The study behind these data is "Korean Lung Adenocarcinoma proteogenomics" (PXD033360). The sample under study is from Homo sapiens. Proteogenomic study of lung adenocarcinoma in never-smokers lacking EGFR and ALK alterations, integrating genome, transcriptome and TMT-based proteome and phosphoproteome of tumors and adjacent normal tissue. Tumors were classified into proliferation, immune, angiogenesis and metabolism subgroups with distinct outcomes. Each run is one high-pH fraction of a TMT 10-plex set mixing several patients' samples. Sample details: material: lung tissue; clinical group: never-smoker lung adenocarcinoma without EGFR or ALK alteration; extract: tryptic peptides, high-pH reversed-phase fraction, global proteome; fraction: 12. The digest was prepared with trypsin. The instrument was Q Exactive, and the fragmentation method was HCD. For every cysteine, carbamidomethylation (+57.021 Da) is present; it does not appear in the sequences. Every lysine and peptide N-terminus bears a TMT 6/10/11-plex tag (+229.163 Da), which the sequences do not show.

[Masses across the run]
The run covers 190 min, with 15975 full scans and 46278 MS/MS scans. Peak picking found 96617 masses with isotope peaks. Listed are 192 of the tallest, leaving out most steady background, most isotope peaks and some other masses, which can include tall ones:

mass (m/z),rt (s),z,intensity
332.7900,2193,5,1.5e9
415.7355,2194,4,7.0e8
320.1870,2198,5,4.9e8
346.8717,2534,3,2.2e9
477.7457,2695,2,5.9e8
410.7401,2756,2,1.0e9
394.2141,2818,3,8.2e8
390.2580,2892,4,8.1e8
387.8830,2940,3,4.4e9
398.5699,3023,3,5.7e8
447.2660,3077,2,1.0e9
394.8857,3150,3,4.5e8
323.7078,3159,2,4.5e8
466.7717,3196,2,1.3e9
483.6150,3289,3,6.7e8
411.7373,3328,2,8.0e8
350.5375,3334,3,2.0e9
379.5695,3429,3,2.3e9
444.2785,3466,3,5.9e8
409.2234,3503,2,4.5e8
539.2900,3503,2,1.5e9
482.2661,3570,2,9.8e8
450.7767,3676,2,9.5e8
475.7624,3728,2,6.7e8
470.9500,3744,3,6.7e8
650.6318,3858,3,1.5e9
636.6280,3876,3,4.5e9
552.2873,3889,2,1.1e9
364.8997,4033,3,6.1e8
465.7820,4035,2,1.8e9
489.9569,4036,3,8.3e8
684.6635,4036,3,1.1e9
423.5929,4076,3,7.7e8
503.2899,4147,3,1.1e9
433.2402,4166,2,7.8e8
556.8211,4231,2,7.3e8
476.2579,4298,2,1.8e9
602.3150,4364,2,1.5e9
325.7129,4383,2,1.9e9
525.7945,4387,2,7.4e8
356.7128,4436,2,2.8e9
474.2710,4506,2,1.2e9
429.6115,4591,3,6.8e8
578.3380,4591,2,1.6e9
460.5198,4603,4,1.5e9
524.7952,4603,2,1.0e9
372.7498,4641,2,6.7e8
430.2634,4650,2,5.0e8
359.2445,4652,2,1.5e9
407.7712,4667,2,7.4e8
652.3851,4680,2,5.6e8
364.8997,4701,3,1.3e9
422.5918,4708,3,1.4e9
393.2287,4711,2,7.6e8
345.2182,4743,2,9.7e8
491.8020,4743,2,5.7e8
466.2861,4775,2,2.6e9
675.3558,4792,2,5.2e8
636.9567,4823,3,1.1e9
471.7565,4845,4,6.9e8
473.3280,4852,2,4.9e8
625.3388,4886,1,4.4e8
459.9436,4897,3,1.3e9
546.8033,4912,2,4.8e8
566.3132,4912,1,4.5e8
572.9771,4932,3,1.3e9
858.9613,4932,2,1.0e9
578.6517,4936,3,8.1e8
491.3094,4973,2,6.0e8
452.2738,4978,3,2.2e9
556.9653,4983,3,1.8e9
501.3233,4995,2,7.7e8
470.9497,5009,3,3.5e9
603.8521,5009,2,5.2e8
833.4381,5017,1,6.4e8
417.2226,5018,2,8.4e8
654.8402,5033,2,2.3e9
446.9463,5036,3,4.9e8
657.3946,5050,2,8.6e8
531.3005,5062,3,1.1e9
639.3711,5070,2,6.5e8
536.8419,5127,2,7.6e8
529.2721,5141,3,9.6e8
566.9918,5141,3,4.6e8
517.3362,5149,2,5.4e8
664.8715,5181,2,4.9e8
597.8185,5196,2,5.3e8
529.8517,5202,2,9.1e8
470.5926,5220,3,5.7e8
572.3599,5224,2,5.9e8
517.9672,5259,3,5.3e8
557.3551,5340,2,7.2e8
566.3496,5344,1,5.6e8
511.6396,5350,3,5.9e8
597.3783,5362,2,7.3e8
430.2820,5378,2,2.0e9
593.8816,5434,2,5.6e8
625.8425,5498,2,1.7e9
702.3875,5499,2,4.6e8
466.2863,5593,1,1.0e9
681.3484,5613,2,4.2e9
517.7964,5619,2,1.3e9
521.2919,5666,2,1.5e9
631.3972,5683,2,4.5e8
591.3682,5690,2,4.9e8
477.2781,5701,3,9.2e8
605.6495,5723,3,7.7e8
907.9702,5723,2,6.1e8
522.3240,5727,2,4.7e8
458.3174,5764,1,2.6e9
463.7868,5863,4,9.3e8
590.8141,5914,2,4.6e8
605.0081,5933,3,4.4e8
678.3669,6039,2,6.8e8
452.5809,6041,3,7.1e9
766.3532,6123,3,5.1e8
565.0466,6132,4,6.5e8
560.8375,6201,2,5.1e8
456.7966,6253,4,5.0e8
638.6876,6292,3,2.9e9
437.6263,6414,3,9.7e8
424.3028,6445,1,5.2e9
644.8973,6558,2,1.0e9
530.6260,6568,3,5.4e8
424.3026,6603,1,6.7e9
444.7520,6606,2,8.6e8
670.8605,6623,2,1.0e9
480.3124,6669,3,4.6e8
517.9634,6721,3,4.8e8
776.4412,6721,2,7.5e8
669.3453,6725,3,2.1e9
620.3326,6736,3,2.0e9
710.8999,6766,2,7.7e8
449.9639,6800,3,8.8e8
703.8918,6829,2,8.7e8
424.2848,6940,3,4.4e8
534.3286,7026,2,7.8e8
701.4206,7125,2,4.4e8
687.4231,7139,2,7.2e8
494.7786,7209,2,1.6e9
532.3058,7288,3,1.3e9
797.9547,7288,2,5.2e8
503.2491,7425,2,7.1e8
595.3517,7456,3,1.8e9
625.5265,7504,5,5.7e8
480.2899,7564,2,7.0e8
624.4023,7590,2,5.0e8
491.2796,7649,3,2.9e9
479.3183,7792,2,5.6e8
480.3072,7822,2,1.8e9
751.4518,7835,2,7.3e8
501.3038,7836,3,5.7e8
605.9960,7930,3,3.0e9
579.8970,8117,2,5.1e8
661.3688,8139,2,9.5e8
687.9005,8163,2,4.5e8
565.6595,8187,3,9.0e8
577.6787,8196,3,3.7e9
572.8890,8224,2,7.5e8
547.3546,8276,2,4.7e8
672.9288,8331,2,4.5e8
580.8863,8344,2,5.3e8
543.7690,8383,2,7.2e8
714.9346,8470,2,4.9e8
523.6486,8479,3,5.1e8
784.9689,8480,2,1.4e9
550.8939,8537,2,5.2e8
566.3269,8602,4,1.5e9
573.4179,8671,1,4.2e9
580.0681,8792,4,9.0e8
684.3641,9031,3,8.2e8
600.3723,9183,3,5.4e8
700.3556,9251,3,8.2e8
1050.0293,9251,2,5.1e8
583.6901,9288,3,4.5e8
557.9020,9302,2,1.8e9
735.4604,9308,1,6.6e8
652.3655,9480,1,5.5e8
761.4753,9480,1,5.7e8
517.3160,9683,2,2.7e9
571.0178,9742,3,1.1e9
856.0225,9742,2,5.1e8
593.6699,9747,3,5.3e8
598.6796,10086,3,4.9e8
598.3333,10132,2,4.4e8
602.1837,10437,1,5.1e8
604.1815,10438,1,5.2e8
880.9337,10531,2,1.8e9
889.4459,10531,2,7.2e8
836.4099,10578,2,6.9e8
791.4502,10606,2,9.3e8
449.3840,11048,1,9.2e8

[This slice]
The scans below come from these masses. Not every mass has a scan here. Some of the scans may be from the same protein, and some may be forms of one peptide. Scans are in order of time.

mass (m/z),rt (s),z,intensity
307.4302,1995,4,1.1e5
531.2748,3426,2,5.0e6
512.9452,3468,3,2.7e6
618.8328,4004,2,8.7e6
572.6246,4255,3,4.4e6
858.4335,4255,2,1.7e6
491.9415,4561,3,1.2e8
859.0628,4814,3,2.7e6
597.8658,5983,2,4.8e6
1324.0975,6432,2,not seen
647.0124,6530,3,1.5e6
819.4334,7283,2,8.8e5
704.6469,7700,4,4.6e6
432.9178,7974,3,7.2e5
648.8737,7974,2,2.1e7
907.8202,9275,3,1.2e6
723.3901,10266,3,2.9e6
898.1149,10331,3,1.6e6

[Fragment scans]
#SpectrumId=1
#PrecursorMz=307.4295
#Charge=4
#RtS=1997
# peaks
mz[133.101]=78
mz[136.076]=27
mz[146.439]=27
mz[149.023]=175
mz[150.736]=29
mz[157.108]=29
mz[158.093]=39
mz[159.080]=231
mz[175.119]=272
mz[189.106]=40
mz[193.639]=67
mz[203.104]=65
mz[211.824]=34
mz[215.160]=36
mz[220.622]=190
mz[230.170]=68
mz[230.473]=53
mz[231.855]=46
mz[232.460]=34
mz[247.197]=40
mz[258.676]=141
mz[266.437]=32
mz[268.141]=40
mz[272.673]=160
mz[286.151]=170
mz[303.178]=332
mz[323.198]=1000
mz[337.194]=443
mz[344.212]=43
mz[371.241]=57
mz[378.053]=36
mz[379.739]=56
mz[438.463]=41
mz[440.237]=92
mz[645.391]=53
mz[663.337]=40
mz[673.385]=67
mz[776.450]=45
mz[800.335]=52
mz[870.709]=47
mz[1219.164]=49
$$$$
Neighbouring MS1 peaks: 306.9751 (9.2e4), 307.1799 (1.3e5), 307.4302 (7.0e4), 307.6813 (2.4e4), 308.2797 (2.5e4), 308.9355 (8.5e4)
Interpretation: RASELHQR as its M+1 isotope, probability 99%
From: Tubulin-specific chaperone C (TBCC, Q15814)
Fragment ions:
157.108,y1-H2O
158.093,y1-NH3
175.119,y1
193.639,b1^2
220.622,y3^2
230.170,intact tag
272.673,b3^2
286.151,y2-NH3
303.178,y2
337.194,b4^2
440.237,y3
645.391,a4
673.385,b4

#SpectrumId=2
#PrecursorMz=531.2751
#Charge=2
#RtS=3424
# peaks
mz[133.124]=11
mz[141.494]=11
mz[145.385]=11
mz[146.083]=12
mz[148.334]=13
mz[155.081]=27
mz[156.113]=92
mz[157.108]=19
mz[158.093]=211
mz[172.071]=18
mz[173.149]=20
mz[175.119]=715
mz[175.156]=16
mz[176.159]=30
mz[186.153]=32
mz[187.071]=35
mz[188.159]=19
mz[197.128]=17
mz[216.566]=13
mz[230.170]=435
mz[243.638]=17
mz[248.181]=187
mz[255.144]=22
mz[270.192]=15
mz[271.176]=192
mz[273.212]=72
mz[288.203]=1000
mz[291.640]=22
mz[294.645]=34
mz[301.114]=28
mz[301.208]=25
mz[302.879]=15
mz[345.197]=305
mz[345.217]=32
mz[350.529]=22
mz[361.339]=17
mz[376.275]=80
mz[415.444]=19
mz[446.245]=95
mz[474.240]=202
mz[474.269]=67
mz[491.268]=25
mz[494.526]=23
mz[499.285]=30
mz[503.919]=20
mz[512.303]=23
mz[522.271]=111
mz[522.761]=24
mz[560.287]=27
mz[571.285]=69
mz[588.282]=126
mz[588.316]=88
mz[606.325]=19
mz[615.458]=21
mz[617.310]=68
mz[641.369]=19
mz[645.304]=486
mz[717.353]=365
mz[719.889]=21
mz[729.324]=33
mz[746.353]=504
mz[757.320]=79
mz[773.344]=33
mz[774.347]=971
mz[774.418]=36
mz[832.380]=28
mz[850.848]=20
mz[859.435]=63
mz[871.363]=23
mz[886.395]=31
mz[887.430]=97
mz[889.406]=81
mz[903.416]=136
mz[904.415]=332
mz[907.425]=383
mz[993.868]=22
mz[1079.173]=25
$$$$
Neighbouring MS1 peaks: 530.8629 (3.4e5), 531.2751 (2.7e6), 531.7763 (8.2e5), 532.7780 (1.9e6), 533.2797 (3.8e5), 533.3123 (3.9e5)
Interpretation: DENGELR, probability 99%
From: Protein phosphatase 1G (PPM1G, O15355)
Fragment ions:
157.108,y1-H2O
158.093,y1-NH3
172.071,int. NG
175.119,y1
187.071,int. GE
230.170,intact tag
270.192,y2-H2O
271.176,y2-NH3
288.203,y2
301.114,int. ENG
345.197,b1
446.245,a2
474.240,b2
474.269,y4
522.271,parent-H2O^2
522.761,parent-NH3^2
560.287,a3
571.285,y5-NH3
588.282,b3
588.316,y5
617.310,a4
645.304,b4
717.353,y6
746.353,a5
757.320,b5-NH3
774.347,b5
859.435,a6
887.430,b6

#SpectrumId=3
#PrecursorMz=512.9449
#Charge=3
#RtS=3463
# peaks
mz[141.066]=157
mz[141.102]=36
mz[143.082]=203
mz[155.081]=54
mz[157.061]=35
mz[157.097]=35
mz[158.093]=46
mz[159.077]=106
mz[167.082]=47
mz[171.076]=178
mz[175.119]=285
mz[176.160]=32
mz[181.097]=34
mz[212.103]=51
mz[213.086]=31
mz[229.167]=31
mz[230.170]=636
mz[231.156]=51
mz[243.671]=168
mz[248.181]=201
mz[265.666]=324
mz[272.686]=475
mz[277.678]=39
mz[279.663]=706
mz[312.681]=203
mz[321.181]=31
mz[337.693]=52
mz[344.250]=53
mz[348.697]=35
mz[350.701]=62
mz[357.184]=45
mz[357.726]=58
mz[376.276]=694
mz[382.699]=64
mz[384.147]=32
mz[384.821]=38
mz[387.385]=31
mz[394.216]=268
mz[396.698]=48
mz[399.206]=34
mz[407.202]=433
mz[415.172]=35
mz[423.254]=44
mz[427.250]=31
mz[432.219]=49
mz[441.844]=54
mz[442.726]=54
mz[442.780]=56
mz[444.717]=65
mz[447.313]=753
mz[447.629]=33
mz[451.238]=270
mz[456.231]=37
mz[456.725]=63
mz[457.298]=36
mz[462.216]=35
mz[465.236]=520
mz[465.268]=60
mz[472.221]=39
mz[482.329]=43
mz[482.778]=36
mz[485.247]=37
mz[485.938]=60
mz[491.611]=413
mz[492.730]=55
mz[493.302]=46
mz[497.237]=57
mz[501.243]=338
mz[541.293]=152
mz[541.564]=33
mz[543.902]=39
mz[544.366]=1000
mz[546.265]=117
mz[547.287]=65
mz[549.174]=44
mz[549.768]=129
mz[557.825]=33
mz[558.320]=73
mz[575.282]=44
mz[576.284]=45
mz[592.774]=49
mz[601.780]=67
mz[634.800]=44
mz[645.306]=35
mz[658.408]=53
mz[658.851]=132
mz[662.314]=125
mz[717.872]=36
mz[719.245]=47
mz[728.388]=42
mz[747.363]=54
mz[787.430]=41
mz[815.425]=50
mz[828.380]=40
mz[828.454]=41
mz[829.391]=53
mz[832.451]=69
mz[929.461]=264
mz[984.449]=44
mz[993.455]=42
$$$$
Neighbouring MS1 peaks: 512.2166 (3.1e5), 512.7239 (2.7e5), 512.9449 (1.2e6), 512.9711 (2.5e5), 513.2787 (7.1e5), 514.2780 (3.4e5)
Interpretation: RGDM[+15.9949]SSNPAK, probability 99%
From: Tenascin (TNC, P24821)
Fragment ions:
230.170,intact tag
272.686,y3^2
279.663,b3^2
376.276,y1
396.698,b5^2
447.313,y2
491.611,parent-CH4SO^3
497.237,b7^2
541.293,b3-NH3
544.366,y3
558.320,b3
576.284,y9^2
658.408,y4
728.388,b5-CH4SO
815.425,b6-CH4SO
929.461,b7-CH4SO
993.455,b7

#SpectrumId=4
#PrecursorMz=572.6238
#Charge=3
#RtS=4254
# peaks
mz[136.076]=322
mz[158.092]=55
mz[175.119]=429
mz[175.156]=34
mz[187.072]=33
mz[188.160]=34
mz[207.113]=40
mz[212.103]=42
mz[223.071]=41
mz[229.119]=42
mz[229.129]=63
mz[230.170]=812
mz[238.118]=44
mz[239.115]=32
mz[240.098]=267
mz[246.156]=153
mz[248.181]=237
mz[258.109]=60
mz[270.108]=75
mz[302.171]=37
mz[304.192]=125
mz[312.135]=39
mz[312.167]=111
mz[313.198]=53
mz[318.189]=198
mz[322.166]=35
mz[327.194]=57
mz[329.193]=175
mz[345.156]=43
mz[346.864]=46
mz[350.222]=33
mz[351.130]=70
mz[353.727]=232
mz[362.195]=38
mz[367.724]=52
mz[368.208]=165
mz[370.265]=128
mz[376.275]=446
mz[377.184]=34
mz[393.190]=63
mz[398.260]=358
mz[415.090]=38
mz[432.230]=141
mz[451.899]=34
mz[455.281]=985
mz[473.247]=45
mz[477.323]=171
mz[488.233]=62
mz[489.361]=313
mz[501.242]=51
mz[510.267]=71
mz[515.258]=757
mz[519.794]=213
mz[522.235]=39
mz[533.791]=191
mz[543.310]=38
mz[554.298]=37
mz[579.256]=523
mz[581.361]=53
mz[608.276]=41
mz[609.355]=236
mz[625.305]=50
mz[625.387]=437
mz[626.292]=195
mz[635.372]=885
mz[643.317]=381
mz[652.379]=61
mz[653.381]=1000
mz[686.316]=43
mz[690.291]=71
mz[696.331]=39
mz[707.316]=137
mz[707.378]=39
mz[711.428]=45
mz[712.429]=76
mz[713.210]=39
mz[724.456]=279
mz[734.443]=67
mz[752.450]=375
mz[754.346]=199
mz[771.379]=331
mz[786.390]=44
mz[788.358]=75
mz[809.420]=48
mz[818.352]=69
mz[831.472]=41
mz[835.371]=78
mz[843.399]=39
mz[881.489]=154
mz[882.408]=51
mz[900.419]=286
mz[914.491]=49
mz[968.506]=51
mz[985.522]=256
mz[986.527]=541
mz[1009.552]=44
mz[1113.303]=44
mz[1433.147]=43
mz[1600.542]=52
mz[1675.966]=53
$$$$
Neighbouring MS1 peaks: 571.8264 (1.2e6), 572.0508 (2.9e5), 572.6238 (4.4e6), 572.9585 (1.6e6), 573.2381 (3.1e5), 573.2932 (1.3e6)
Interpretation: PAGPTVEQQGEM[+15.9949]AR, probability 99%
From: Delta-1-pyrroline-5-carboxylate synthase (ALDH18A1, P54886)
Fragment ions:
158.092,y1-NH3
175.119,y1
229.129,y2-NH3
230.170,intact tag
246.156,y2
329.193,y3-CH4SO
345.156,y6-H2O^2
370.265,a2
393.190,y3
398.260,b2
455.281,b3
515.258,y5-CH4SO
522.235,y4
579.256,y5
625.387,a5
635.372,b5-H2O
643.317,y6-CH4SO
653.381,b5
686.316,y13-H2O^2
690.291,y6-NH3
707.316,y6
724.456,a6
734.443,b6-H2O
752.450,b6
771.379,y7-CH4SO
818.352,y7-NH3
835.371,y7
881.489,b7
900.419,y8-CH4SO
1009.552,b8

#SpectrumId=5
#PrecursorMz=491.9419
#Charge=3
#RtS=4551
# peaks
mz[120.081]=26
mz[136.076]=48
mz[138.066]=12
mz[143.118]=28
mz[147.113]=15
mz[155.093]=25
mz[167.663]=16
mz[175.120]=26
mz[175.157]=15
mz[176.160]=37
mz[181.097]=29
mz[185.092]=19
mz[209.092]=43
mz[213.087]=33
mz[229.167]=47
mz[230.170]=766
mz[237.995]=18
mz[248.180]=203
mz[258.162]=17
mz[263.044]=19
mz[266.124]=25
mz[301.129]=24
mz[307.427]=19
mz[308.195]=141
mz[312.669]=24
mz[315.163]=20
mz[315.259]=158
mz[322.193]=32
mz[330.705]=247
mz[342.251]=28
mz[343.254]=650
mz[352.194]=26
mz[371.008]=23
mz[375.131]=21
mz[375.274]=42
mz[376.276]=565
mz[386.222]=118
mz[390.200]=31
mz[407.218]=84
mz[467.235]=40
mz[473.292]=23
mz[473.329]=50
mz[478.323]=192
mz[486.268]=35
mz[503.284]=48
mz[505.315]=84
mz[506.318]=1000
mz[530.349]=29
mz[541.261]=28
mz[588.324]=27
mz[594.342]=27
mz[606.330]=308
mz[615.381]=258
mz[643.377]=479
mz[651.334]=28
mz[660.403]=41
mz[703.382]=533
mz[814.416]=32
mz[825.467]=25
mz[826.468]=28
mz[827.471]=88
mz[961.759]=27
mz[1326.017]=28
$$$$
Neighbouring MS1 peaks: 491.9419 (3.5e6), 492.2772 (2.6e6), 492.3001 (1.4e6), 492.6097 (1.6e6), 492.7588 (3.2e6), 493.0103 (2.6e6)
Interpretation: LYHQPDDK, probability 99%
From: Heterogeneous nuclear ribonucleoprotein Q (SYNCRIP, O60506) (or a close relative)
Fragment ions:
136.076,immonium Y
185.092,int. PD-CO
213.087,int. PD
230.170,intact tag
266.124,int. HQ
301.129,int. YH
315.259,a1
322.193,b3^2
343.254,b1
352.194,y4^2
376.276,y1
386.222,b4^2
407.218,y5-H2O^2
473.292,y2-H2O
478.323,a2
486.268,parent-NH3^3
506.318,b2
541.261,b7-NH3^2
588.324,y3-H2O
606.330,y3
615.381,a3
643.377,b3
703.382,y4
814.416,y5-NH3

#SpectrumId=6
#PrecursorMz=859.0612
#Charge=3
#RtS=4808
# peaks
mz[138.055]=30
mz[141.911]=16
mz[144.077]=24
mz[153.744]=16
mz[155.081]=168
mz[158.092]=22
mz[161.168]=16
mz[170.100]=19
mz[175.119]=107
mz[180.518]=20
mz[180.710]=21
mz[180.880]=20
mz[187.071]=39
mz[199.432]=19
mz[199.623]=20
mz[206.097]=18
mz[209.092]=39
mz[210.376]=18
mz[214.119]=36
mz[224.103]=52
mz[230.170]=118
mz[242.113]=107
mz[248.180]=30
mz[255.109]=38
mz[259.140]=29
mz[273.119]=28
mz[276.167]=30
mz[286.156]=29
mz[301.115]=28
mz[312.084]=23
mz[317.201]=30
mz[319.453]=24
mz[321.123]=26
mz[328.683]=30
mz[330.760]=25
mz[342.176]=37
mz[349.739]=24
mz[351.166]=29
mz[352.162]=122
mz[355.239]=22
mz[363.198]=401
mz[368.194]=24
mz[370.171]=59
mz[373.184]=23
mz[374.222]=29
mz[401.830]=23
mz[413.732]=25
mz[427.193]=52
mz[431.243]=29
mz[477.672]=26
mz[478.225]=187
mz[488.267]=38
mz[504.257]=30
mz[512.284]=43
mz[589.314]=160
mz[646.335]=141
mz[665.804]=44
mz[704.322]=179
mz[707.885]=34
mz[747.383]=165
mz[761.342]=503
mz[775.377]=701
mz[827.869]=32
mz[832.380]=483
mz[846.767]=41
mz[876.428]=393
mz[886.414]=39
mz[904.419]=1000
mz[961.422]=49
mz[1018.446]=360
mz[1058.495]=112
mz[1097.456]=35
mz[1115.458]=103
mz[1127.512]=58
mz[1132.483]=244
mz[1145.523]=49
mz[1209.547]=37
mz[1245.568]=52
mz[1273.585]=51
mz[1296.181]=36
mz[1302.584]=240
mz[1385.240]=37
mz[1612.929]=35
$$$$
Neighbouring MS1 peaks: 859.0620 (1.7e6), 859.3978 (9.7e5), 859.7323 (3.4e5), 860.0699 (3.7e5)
Interpretation: SGGGTGEEPGSQGLNGEAGPEDSTR, probability 99%
From: Protein phosphatase 1G (PPM1G, O15355)
Fragment ions:
155.081,int. PG
158.092,y1-NH3
175.119,y1
187.071,int. GE
224.103,int. PGS-H2O
230.170,intact tag
242.113,int. PGS
255.109,int. GSQ-H2O
259.140,y2-NH3
273.119,int. GSQ
276.167,y2
301.115,int. NGE
317.201,b1
342.176,int. GLNG
363.198,y3
370.171,int. PGSQ
374.222,b2
427.193,int. PGSQG
431.243,b3
478.225,y4
488.267,b4
589.314,b5
646.335,b6
704.322,y6
747.383,a7
761.342,y7
775.377,b7
827.869,y17-NH3^2
832.380,y8
876.428,a8
886.414,b8-H2O
904.419,b8
961.422,y9
1018.446,y10
1058.495,b10
1115.458,y11-NH3
1127.512,b11-H2O
1132.483,y11
1145.523,b11
1245.568,y12
1273.585,b12
1302.584,y13

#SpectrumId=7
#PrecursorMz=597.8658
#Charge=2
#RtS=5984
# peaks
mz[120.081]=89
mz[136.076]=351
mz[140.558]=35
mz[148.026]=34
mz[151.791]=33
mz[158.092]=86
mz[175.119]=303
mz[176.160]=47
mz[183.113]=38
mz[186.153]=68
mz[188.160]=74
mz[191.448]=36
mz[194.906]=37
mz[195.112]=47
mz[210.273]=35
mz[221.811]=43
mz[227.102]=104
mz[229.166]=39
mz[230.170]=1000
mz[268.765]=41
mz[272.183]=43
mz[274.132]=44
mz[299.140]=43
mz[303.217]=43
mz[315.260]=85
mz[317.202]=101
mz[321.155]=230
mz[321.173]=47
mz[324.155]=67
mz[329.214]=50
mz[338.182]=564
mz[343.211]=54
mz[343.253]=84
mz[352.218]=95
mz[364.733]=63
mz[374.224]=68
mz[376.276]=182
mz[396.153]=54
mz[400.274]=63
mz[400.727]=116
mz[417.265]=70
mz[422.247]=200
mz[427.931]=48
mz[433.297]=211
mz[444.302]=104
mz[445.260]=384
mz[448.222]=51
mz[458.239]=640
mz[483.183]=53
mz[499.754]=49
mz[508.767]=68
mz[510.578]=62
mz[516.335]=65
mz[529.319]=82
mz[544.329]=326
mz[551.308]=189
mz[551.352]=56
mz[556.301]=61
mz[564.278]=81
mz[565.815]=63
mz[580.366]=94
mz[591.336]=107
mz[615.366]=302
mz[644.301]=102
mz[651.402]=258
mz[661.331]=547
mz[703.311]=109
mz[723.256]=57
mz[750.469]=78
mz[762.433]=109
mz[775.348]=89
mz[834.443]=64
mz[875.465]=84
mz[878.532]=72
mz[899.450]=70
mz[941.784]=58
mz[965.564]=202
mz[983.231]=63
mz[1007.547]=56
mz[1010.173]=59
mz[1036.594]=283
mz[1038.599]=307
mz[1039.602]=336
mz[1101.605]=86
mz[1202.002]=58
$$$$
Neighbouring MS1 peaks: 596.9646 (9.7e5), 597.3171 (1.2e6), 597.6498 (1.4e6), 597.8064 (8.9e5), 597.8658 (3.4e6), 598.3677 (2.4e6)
Interpretation: SGAVAFGK, probability 99%
From: Delta-1-pyrroline-5-carboxylate synthase (ALDH18A1, P54886)
Fragment ions:
120.081,immonium F
230.170,intact tag
317.202,b1
374.224,b2
376.276,y1
417.265,a3
433.297,y2
445.260,b3
516.335,a4
544.329,b4
580.366,y3
615.366,b5
651.402,y4
750.469,y5
762.433,b6
878.532,y7

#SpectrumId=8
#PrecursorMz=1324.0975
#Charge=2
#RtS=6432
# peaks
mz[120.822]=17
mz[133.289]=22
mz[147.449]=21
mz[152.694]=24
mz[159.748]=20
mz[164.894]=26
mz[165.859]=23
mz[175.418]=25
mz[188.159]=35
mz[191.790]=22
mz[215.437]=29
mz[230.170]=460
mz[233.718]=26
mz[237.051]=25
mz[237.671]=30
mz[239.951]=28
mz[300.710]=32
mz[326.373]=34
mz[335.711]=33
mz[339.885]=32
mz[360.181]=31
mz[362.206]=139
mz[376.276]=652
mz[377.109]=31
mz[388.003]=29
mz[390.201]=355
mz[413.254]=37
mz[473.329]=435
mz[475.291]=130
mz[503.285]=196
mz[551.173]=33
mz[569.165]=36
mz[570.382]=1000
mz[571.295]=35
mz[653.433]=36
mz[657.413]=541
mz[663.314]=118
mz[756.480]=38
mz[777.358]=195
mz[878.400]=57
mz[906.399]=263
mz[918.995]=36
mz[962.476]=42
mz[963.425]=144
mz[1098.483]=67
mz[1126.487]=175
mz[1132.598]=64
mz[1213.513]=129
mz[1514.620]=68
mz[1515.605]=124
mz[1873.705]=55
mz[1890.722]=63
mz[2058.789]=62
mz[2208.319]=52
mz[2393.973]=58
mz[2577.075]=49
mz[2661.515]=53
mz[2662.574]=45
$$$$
Interpretation: CICNEGYSGEDCSEVSPPK as its M+1 isotope, probability 99%
From: Tenascin (TNC, P24821)
Fragment ions:
230.170,intact tag
362.206,a1
376.276,y1
390.201,b1
473.329,y2
475.291,a2
503.285,b2
570.382,y3
657.413,y4
663.314,b3
756.480,y5
777.358,b4
878.400,a5
906.399,b5
963.425,b6
1126.487,b7
1132.598,y8
1213.513,b8
1514.620,b11
1873.705,b14-NH3
1890.722,b14
2058.789,b16-H2O

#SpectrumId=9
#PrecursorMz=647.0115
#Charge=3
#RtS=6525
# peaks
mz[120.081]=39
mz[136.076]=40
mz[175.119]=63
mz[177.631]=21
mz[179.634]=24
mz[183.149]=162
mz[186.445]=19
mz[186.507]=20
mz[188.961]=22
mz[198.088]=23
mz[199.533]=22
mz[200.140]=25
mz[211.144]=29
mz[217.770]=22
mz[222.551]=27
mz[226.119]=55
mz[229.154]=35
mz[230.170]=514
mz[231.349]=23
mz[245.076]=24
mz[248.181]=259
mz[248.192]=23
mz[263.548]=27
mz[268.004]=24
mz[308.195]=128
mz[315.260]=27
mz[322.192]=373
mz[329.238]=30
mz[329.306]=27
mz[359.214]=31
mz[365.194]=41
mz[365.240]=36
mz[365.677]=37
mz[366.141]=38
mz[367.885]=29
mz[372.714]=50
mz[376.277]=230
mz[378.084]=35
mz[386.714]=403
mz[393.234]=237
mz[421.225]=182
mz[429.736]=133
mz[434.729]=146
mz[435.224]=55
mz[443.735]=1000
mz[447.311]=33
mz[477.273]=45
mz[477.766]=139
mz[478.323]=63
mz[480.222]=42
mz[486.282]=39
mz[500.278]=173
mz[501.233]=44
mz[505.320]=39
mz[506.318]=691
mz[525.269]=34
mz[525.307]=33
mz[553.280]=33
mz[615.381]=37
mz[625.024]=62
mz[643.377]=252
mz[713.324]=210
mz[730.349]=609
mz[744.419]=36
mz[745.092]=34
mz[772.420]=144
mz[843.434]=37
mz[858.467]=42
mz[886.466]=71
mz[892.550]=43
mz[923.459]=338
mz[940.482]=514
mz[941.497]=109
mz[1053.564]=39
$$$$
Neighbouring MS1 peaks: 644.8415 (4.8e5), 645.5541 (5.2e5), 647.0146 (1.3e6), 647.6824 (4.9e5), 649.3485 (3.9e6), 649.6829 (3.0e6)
Interpretation: YLHENLPIPQRNTN[+0.9840], probability 50%; YLHENLPIPQ[+0.9840]RNTN, probability 30%; YLHENLPIPQRN[+0.9840]TN, probability 15%
Too few site-determining ions to place the modification firmly.
From: Delta-1-pyrroline-5-carboxylate synthase (ALDH18A1, P54886)
Fragment ions, assuming the first:
136.076,immonium Y
183.149,int. LP-CO
211.144,int. LP
226.119,int. PQ
230.170,intact tag
308.195,int. PIP
322.192,b3^2
365.240,a1
365.677,y6^2
386.714,b4^2
393.234,b1
434.729,b5-H2O^2
435.224,b5-NH3^2
443.735,b5^2
478.323,a2
500.278,b6^2
506.318,b2
615.381,a3
643.377,b3
713.324,y6-NH3
730.349,y6
772.420,b4
843.434,y7
858.467,a5
886.466,b5
923.459,y8-NH3
940.482,y8
1053.564,y9

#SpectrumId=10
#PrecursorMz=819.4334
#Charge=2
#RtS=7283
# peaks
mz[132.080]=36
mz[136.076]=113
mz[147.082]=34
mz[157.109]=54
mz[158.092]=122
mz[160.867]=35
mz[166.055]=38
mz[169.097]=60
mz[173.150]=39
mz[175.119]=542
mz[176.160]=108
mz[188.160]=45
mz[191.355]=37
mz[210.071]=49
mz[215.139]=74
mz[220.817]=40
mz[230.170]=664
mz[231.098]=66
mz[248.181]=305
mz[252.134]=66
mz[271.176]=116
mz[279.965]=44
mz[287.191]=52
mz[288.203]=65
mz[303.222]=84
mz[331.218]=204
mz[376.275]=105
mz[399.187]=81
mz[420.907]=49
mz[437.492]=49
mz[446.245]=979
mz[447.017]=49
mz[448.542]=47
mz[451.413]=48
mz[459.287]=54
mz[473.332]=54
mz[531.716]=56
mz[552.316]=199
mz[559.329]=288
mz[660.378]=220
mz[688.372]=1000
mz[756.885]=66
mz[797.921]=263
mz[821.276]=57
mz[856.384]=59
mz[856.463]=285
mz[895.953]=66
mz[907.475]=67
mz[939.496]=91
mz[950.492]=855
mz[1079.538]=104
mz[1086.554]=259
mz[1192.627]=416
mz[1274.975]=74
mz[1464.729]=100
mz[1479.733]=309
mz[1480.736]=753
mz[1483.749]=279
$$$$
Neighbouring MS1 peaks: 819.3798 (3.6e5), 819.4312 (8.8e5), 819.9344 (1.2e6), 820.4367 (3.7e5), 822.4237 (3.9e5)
Interpretation: TDLEPATEYTLR, probability 99%
From: Tenascin (TNC, P24821)
Fragment ions:
136.076,immonium Y
157.109,y1-H2O
158.092,y1-NH3
169.097,int. PA
175.119,y1
215.139,int. TL
230.170,intact tag
231.098,int. TE
271.176,y2-NH3
288.203,y2
303.222,a1
331.218,b1
399.187,int. EPAT
446.245,b2
552.316,y4
559.329,b3
660.378,a4
688.372,b4
856.463,b6
939.496,b7-H2O
950.492,y8
1079.538,y9
1086.554,b8
1192.627,y10

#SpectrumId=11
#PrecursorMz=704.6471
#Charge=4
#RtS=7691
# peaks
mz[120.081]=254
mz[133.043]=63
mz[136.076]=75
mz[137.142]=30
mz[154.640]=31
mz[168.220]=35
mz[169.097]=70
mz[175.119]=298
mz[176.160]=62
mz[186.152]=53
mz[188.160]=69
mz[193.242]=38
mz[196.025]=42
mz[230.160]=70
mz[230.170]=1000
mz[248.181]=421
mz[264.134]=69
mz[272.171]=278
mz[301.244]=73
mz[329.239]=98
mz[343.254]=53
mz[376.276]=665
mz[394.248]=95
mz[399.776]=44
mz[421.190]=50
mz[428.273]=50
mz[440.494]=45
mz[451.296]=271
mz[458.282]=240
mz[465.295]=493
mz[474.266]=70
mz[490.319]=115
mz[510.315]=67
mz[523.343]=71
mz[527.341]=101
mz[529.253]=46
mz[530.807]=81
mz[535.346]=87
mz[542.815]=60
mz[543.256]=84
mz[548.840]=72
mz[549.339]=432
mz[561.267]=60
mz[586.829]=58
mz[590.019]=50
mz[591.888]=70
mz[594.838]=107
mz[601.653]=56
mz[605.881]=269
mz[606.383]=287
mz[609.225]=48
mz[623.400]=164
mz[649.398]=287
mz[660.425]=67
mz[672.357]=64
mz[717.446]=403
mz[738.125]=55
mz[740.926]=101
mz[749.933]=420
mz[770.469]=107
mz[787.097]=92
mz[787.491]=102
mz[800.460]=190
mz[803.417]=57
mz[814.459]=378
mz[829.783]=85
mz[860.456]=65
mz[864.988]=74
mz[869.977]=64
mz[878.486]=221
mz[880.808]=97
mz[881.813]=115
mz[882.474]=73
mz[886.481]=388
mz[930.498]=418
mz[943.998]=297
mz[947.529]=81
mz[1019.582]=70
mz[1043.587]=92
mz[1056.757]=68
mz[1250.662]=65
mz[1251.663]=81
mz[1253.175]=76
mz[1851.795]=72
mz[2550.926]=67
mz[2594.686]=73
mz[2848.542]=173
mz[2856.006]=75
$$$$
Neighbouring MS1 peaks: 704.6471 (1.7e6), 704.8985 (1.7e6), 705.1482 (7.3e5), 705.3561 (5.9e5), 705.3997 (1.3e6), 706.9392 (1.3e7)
Interpretation: VENKPALSSNEQLCFLVRPR, probability 99%
From: Vacuolar protein sorting-associated protein 33B (VPS33B, Q9H267)
Fragment ions:
120.081,immonium F
133.043,immonium C(cam)
169.097,int. PA
175.119,y1
230.170,intact tag
272.171,y2
301.244,a1
329.239,b1
394.248,y6^2
421.190,int. LCF
428.273,y3
458.282,b2
465.295,b4^2
474.266,y7^2
510.315,y4-NH3
527.341,y4
530.807,y8^2
549.339,b6^2
594.838,y9^2
605.881,b7^2
606.383,b7^2+i
623.400,y5-NH3
649.398,b8^2
740.926,b10-H2O^2
749.933,b10^2
770.469,y6-NH3
787.491,y6
803.417,y13^2
814.459,b11^2
829.783,y19^3
869.977,b12-NH3^2
878.486,b12^2
930.498,y7-NH3
943.998,y16^2
947.529,y7
1043.587,y8-NH3

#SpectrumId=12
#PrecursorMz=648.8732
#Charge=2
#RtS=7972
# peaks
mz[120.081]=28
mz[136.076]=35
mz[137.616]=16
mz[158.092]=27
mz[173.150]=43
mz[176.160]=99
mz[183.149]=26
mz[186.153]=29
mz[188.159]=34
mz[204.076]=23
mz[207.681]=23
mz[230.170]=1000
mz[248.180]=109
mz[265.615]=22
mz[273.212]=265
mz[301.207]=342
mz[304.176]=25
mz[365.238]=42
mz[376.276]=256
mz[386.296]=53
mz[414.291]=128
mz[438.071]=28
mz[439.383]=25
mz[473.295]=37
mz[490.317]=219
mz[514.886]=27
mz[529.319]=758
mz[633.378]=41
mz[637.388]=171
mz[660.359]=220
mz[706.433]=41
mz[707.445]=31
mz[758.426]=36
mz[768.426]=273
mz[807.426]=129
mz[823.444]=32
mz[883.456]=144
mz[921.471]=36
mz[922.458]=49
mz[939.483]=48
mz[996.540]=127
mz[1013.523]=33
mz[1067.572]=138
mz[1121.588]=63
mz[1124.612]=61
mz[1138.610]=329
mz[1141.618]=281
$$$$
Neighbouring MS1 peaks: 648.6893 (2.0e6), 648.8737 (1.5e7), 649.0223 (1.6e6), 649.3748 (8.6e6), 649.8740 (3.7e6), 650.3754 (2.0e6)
Interpretation: AIDMFNK, probability 99%
From: Mitochondrial import receptor subunit TOM70 (TOMM70, O94826)
Fragment ions:
120.081,immonium F
230.170,intact tag
273.212,a1
301.207,b1
376.276,y1
386.296,a2
414.291,b2
473.295,y2-NH3
490.317,y2
529.319,b3
637.388,y3
660.359,b4
768.426,y4
807.426,b5
883.456,y5
921.471,b6
996.540,y6

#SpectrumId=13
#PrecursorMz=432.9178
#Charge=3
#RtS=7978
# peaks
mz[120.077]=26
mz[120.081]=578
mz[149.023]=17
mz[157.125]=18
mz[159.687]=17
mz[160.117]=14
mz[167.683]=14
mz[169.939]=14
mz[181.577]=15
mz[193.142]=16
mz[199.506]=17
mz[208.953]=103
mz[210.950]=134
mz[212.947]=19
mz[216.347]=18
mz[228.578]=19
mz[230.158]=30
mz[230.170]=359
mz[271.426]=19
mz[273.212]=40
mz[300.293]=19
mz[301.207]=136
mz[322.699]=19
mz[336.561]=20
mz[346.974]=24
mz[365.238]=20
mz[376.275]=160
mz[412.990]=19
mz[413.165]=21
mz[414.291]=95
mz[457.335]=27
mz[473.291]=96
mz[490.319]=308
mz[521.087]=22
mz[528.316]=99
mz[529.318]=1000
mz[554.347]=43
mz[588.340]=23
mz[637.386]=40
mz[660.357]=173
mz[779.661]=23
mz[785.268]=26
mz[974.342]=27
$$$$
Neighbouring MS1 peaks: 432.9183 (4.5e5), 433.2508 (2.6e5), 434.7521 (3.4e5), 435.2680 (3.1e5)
Same neutral mass as scan 12, at another charge and at about the same time. The peaks in common include that scan's b1, b2, b3, b4, y1, y2 and y3.
Interpretation: AIDMFNK, probability 99%
From: Mitochondrial import receptor subunit TOM70 (TOMM70, O94826)
Fragment ions:
120.081,immonium F
230.170,intact tag
273.212,a1
301.207,b1
376.275,y1
414.291,b2
473.291,y2-NH3
490.319,y2
529.318,b3
637.386,y3
660.357,b4

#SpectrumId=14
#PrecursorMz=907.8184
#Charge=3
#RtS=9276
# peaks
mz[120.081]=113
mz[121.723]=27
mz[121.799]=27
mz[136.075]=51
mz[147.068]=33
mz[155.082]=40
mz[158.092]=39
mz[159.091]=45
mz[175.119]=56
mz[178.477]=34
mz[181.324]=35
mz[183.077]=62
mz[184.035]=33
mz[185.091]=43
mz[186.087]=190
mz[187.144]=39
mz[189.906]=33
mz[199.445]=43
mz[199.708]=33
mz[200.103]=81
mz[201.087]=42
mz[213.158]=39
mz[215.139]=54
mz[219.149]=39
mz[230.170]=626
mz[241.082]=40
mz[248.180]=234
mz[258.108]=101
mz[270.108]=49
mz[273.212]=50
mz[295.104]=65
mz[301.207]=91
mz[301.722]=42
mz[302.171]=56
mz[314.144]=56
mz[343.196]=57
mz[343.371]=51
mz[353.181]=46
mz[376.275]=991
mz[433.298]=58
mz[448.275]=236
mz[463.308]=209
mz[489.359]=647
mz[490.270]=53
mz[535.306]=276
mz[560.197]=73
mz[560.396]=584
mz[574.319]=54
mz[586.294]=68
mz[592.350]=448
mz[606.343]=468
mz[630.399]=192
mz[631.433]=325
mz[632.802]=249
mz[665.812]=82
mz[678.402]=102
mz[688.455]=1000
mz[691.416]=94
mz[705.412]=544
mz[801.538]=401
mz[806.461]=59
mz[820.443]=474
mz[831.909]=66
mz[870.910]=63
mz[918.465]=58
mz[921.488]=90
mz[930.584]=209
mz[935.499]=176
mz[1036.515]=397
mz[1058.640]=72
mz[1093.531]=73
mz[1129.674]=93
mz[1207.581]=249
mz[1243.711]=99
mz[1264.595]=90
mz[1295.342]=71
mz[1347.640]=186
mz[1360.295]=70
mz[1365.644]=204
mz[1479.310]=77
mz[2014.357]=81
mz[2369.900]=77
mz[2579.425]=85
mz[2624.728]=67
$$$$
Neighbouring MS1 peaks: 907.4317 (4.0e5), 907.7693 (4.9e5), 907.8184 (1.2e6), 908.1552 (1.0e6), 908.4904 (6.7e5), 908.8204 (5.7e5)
Interpretation: AFSAVDTDGNGTINAQELGAALK, probability 99%
From: Calmodulin-like protein 5 (CALML5, Q9NZT1), a common contaminant
Fragment ions:
120.081,immonium F
158.092,int. NA-CO
186.087,int. NA
187.144,int. TI-CO
200.103,int. AQ
215.139,int. TI
230.170,intact tag
258.108,int. QE
273.212,a1
301.207,b1
314.144,int. NAQ
376.275,y1
448.275,b2
489.359,y2
535.306,b3
560.396,y3
606.343,b4
631.433,y4
688.455,y5
705.412,b5
801.538,y6
820.443,b6
921.488,b7
930.584,y7
1036.515,b8
1058.640,y8
1093.531,b9
1129.674,y9
1207.581,b10
1243.711,y10
1264.595,b11
1347.640,b12-H2O
1365.644,b12

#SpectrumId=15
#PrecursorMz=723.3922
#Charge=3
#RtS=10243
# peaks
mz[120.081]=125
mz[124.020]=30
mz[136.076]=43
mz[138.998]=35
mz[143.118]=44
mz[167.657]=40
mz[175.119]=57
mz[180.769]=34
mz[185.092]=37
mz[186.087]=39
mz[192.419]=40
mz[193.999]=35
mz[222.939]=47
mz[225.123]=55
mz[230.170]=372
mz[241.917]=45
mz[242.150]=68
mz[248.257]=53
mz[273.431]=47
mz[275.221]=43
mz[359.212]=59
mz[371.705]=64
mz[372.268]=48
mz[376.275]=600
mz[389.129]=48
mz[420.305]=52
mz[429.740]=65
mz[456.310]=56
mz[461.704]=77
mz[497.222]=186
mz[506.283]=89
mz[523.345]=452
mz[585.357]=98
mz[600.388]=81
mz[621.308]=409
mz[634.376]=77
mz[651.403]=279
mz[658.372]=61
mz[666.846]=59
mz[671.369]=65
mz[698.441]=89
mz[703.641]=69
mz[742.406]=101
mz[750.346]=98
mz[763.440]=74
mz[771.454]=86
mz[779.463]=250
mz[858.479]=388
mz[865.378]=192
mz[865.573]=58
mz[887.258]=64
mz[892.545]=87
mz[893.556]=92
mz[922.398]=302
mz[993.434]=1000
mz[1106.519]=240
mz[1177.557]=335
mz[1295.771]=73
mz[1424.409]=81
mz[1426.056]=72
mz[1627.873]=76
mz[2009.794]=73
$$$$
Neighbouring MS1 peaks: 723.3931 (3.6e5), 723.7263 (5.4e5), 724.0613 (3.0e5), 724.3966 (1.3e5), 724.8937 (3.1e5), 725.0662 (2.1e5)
Interpretation: EFN[+0.9840]EDGALAVLQQFK, probability 99%
From: Heterogeneous nuclear ribonucleoprotein Q (SYNCRIP, O60506)
Fragment ions:
120.081,immonium F
230.170,intact tag
242.150,int. LQ
359.212,b1
376.275,y1
506.283,b2
523.345,y2
621.308,b3
634.376,y3-NH3
651.403,y3
750.346,b4
779.463,y4
865.378,b5
892.545,y5
893.556,y5+i
922.398,b6
993.434,b7
1106.519,b8
1177.557,b9

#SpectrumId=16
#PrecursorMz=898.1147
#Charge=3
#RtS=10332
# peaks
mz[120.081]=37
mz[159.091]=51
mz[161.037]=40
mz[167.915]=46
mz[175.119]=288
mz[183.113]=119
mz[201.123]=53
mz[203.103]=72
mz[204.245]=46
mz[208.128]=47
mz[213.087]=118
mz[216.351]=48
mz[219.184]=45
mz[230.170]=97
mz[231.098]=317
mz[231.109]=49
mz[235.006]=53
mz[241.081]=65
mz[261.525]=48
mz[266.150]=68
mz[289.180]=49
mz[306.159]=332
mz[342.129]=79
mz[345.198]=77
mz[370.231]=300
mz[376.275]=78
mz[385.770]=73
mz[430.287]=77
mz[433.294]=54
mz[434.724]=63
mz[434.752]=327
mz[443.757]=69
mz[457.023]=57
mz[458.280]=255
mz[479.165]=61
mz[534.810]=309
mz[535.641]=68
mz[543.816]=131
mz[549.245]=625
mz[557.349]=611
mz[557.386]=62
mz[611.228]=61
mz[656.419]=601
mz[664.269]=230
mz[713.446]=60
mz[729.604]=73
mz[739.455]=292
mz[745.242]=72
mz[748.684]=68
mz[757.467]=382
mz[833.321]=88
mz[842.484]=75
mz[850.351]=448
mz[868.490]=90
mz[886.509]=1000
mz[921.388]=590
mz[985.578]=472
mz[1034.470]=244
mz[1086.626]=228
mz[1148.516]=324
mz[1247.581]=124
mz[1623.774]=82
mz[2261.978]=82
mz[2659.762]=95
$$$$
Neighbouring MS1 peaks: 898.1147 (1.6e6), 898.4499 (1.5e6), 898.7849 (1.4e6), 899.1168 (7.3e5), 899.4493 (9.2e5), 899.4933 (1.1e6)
Interpretation: DLVVTEVTEETVNLAWDNEMR, probability 99%
From: Tenascin (TNC, P24821)
Fragment ions:
159.091,immonium W
175.119,y1
183.113,int. VT-H2O
201.123,int. VT
203.103,int. TE-CO
213.087,int. TE-H2O
230.170,intact tag
231.098,int. TE
306.159,y2
345.198,b1
430.287,a2
458.280,b2
549.245,y4
557.349,b3
656.419,b4
664.269,y5
739.455,b5-H2O
757.467,b5
833.321,y6-NH3
850.351,y6
868.490,b6-H2O
886.509,b6
921.388,y7
985.578,b7
1034.470,y8
1086.626,b8
1148.516,y9
1247.581,y10

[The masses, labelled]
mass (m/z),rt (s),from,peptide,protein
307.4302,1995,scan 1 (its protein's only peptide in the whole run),RASELHQR as its M+1 isotope,TBCC (rests on one peptide)
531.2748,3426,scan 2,DENGELR,PPM1G
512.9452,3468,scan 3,RGDM[+15.9949]SSNPAK,TNC
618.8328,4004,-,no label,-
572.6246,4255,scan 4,PAGPTVEQQGEM[+15.9949]AR,ALDH18A1
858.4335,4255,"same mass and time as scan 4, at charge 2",PAGPTVEQQGEM[+15.9949]AR,ALDH18A1
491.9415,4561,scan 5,LYHQPDDK,SYNCRIP (or a close relative)
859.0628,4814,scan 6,SGGGTGEEPGSQGLNGEAGPEDSTR,PPM1G
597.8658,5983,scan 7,SGAVAFGK,ALDH18A1
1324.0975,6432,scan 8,CICNEGYSGEDCSEVSPPK as its M+1 isotope,TNC
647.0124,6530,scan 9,YLHENLPIPQRNTN[+0.9840] (site uncertain),ALDH18A1
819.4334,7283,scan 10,TDLEPATEYTLR,TNC
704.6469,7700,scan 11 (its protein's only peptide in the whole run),VENKPALSSNEQLCFLVRPR,VPS33B (rests on one peptide)
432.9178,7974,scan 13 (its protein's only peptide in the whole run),AIDMFNK,TOMM70 (rests on one peptide)
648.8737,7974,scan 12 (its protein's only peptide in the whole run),AIDMFNK,TOMM70 (rests on one peptide)
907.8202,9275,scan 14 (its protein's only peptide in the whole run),AFSAVDTDGNGTINAQELGAALK,"CALML5, a contaminant (rests on one peptide)"
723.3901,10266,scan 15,EFN[+0.9840]EDGALAVLQQFK,SYNCRIP
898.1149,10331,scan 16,DLVVTEVTEETVNLAWDNEMR,TNC

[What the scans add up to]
- Scans 2 and 6: 2 peptides of Protein phosphatase 1G (PPM1G, O15355). These scans cover residues 173-197 and 464-470 of its 546 residues.
- Scans 3, 8, 10 and 16: 4 peptides of Tenascin (TNC, P24821). These scans cover residues 609-648, 877-886 and 1855-1866 of its 2201 residues.
- Scans 4, 7 and 9: 3 peptides of Delta-1-pyrroline-5-carboxylate synthase (ALDH18A1, P54886). These scans cover residues 117-124, 358-371 and 782-795 of its 795 residues.
- Scans 5 and 15: 2 peptides of Heterogeneous nuclear ribonucleoprotein Q (SYNCRIP, O60506). These scans cover residues 67-81 and 275-282 of its 623 residues. 1 of the peptides could also come from a close relative.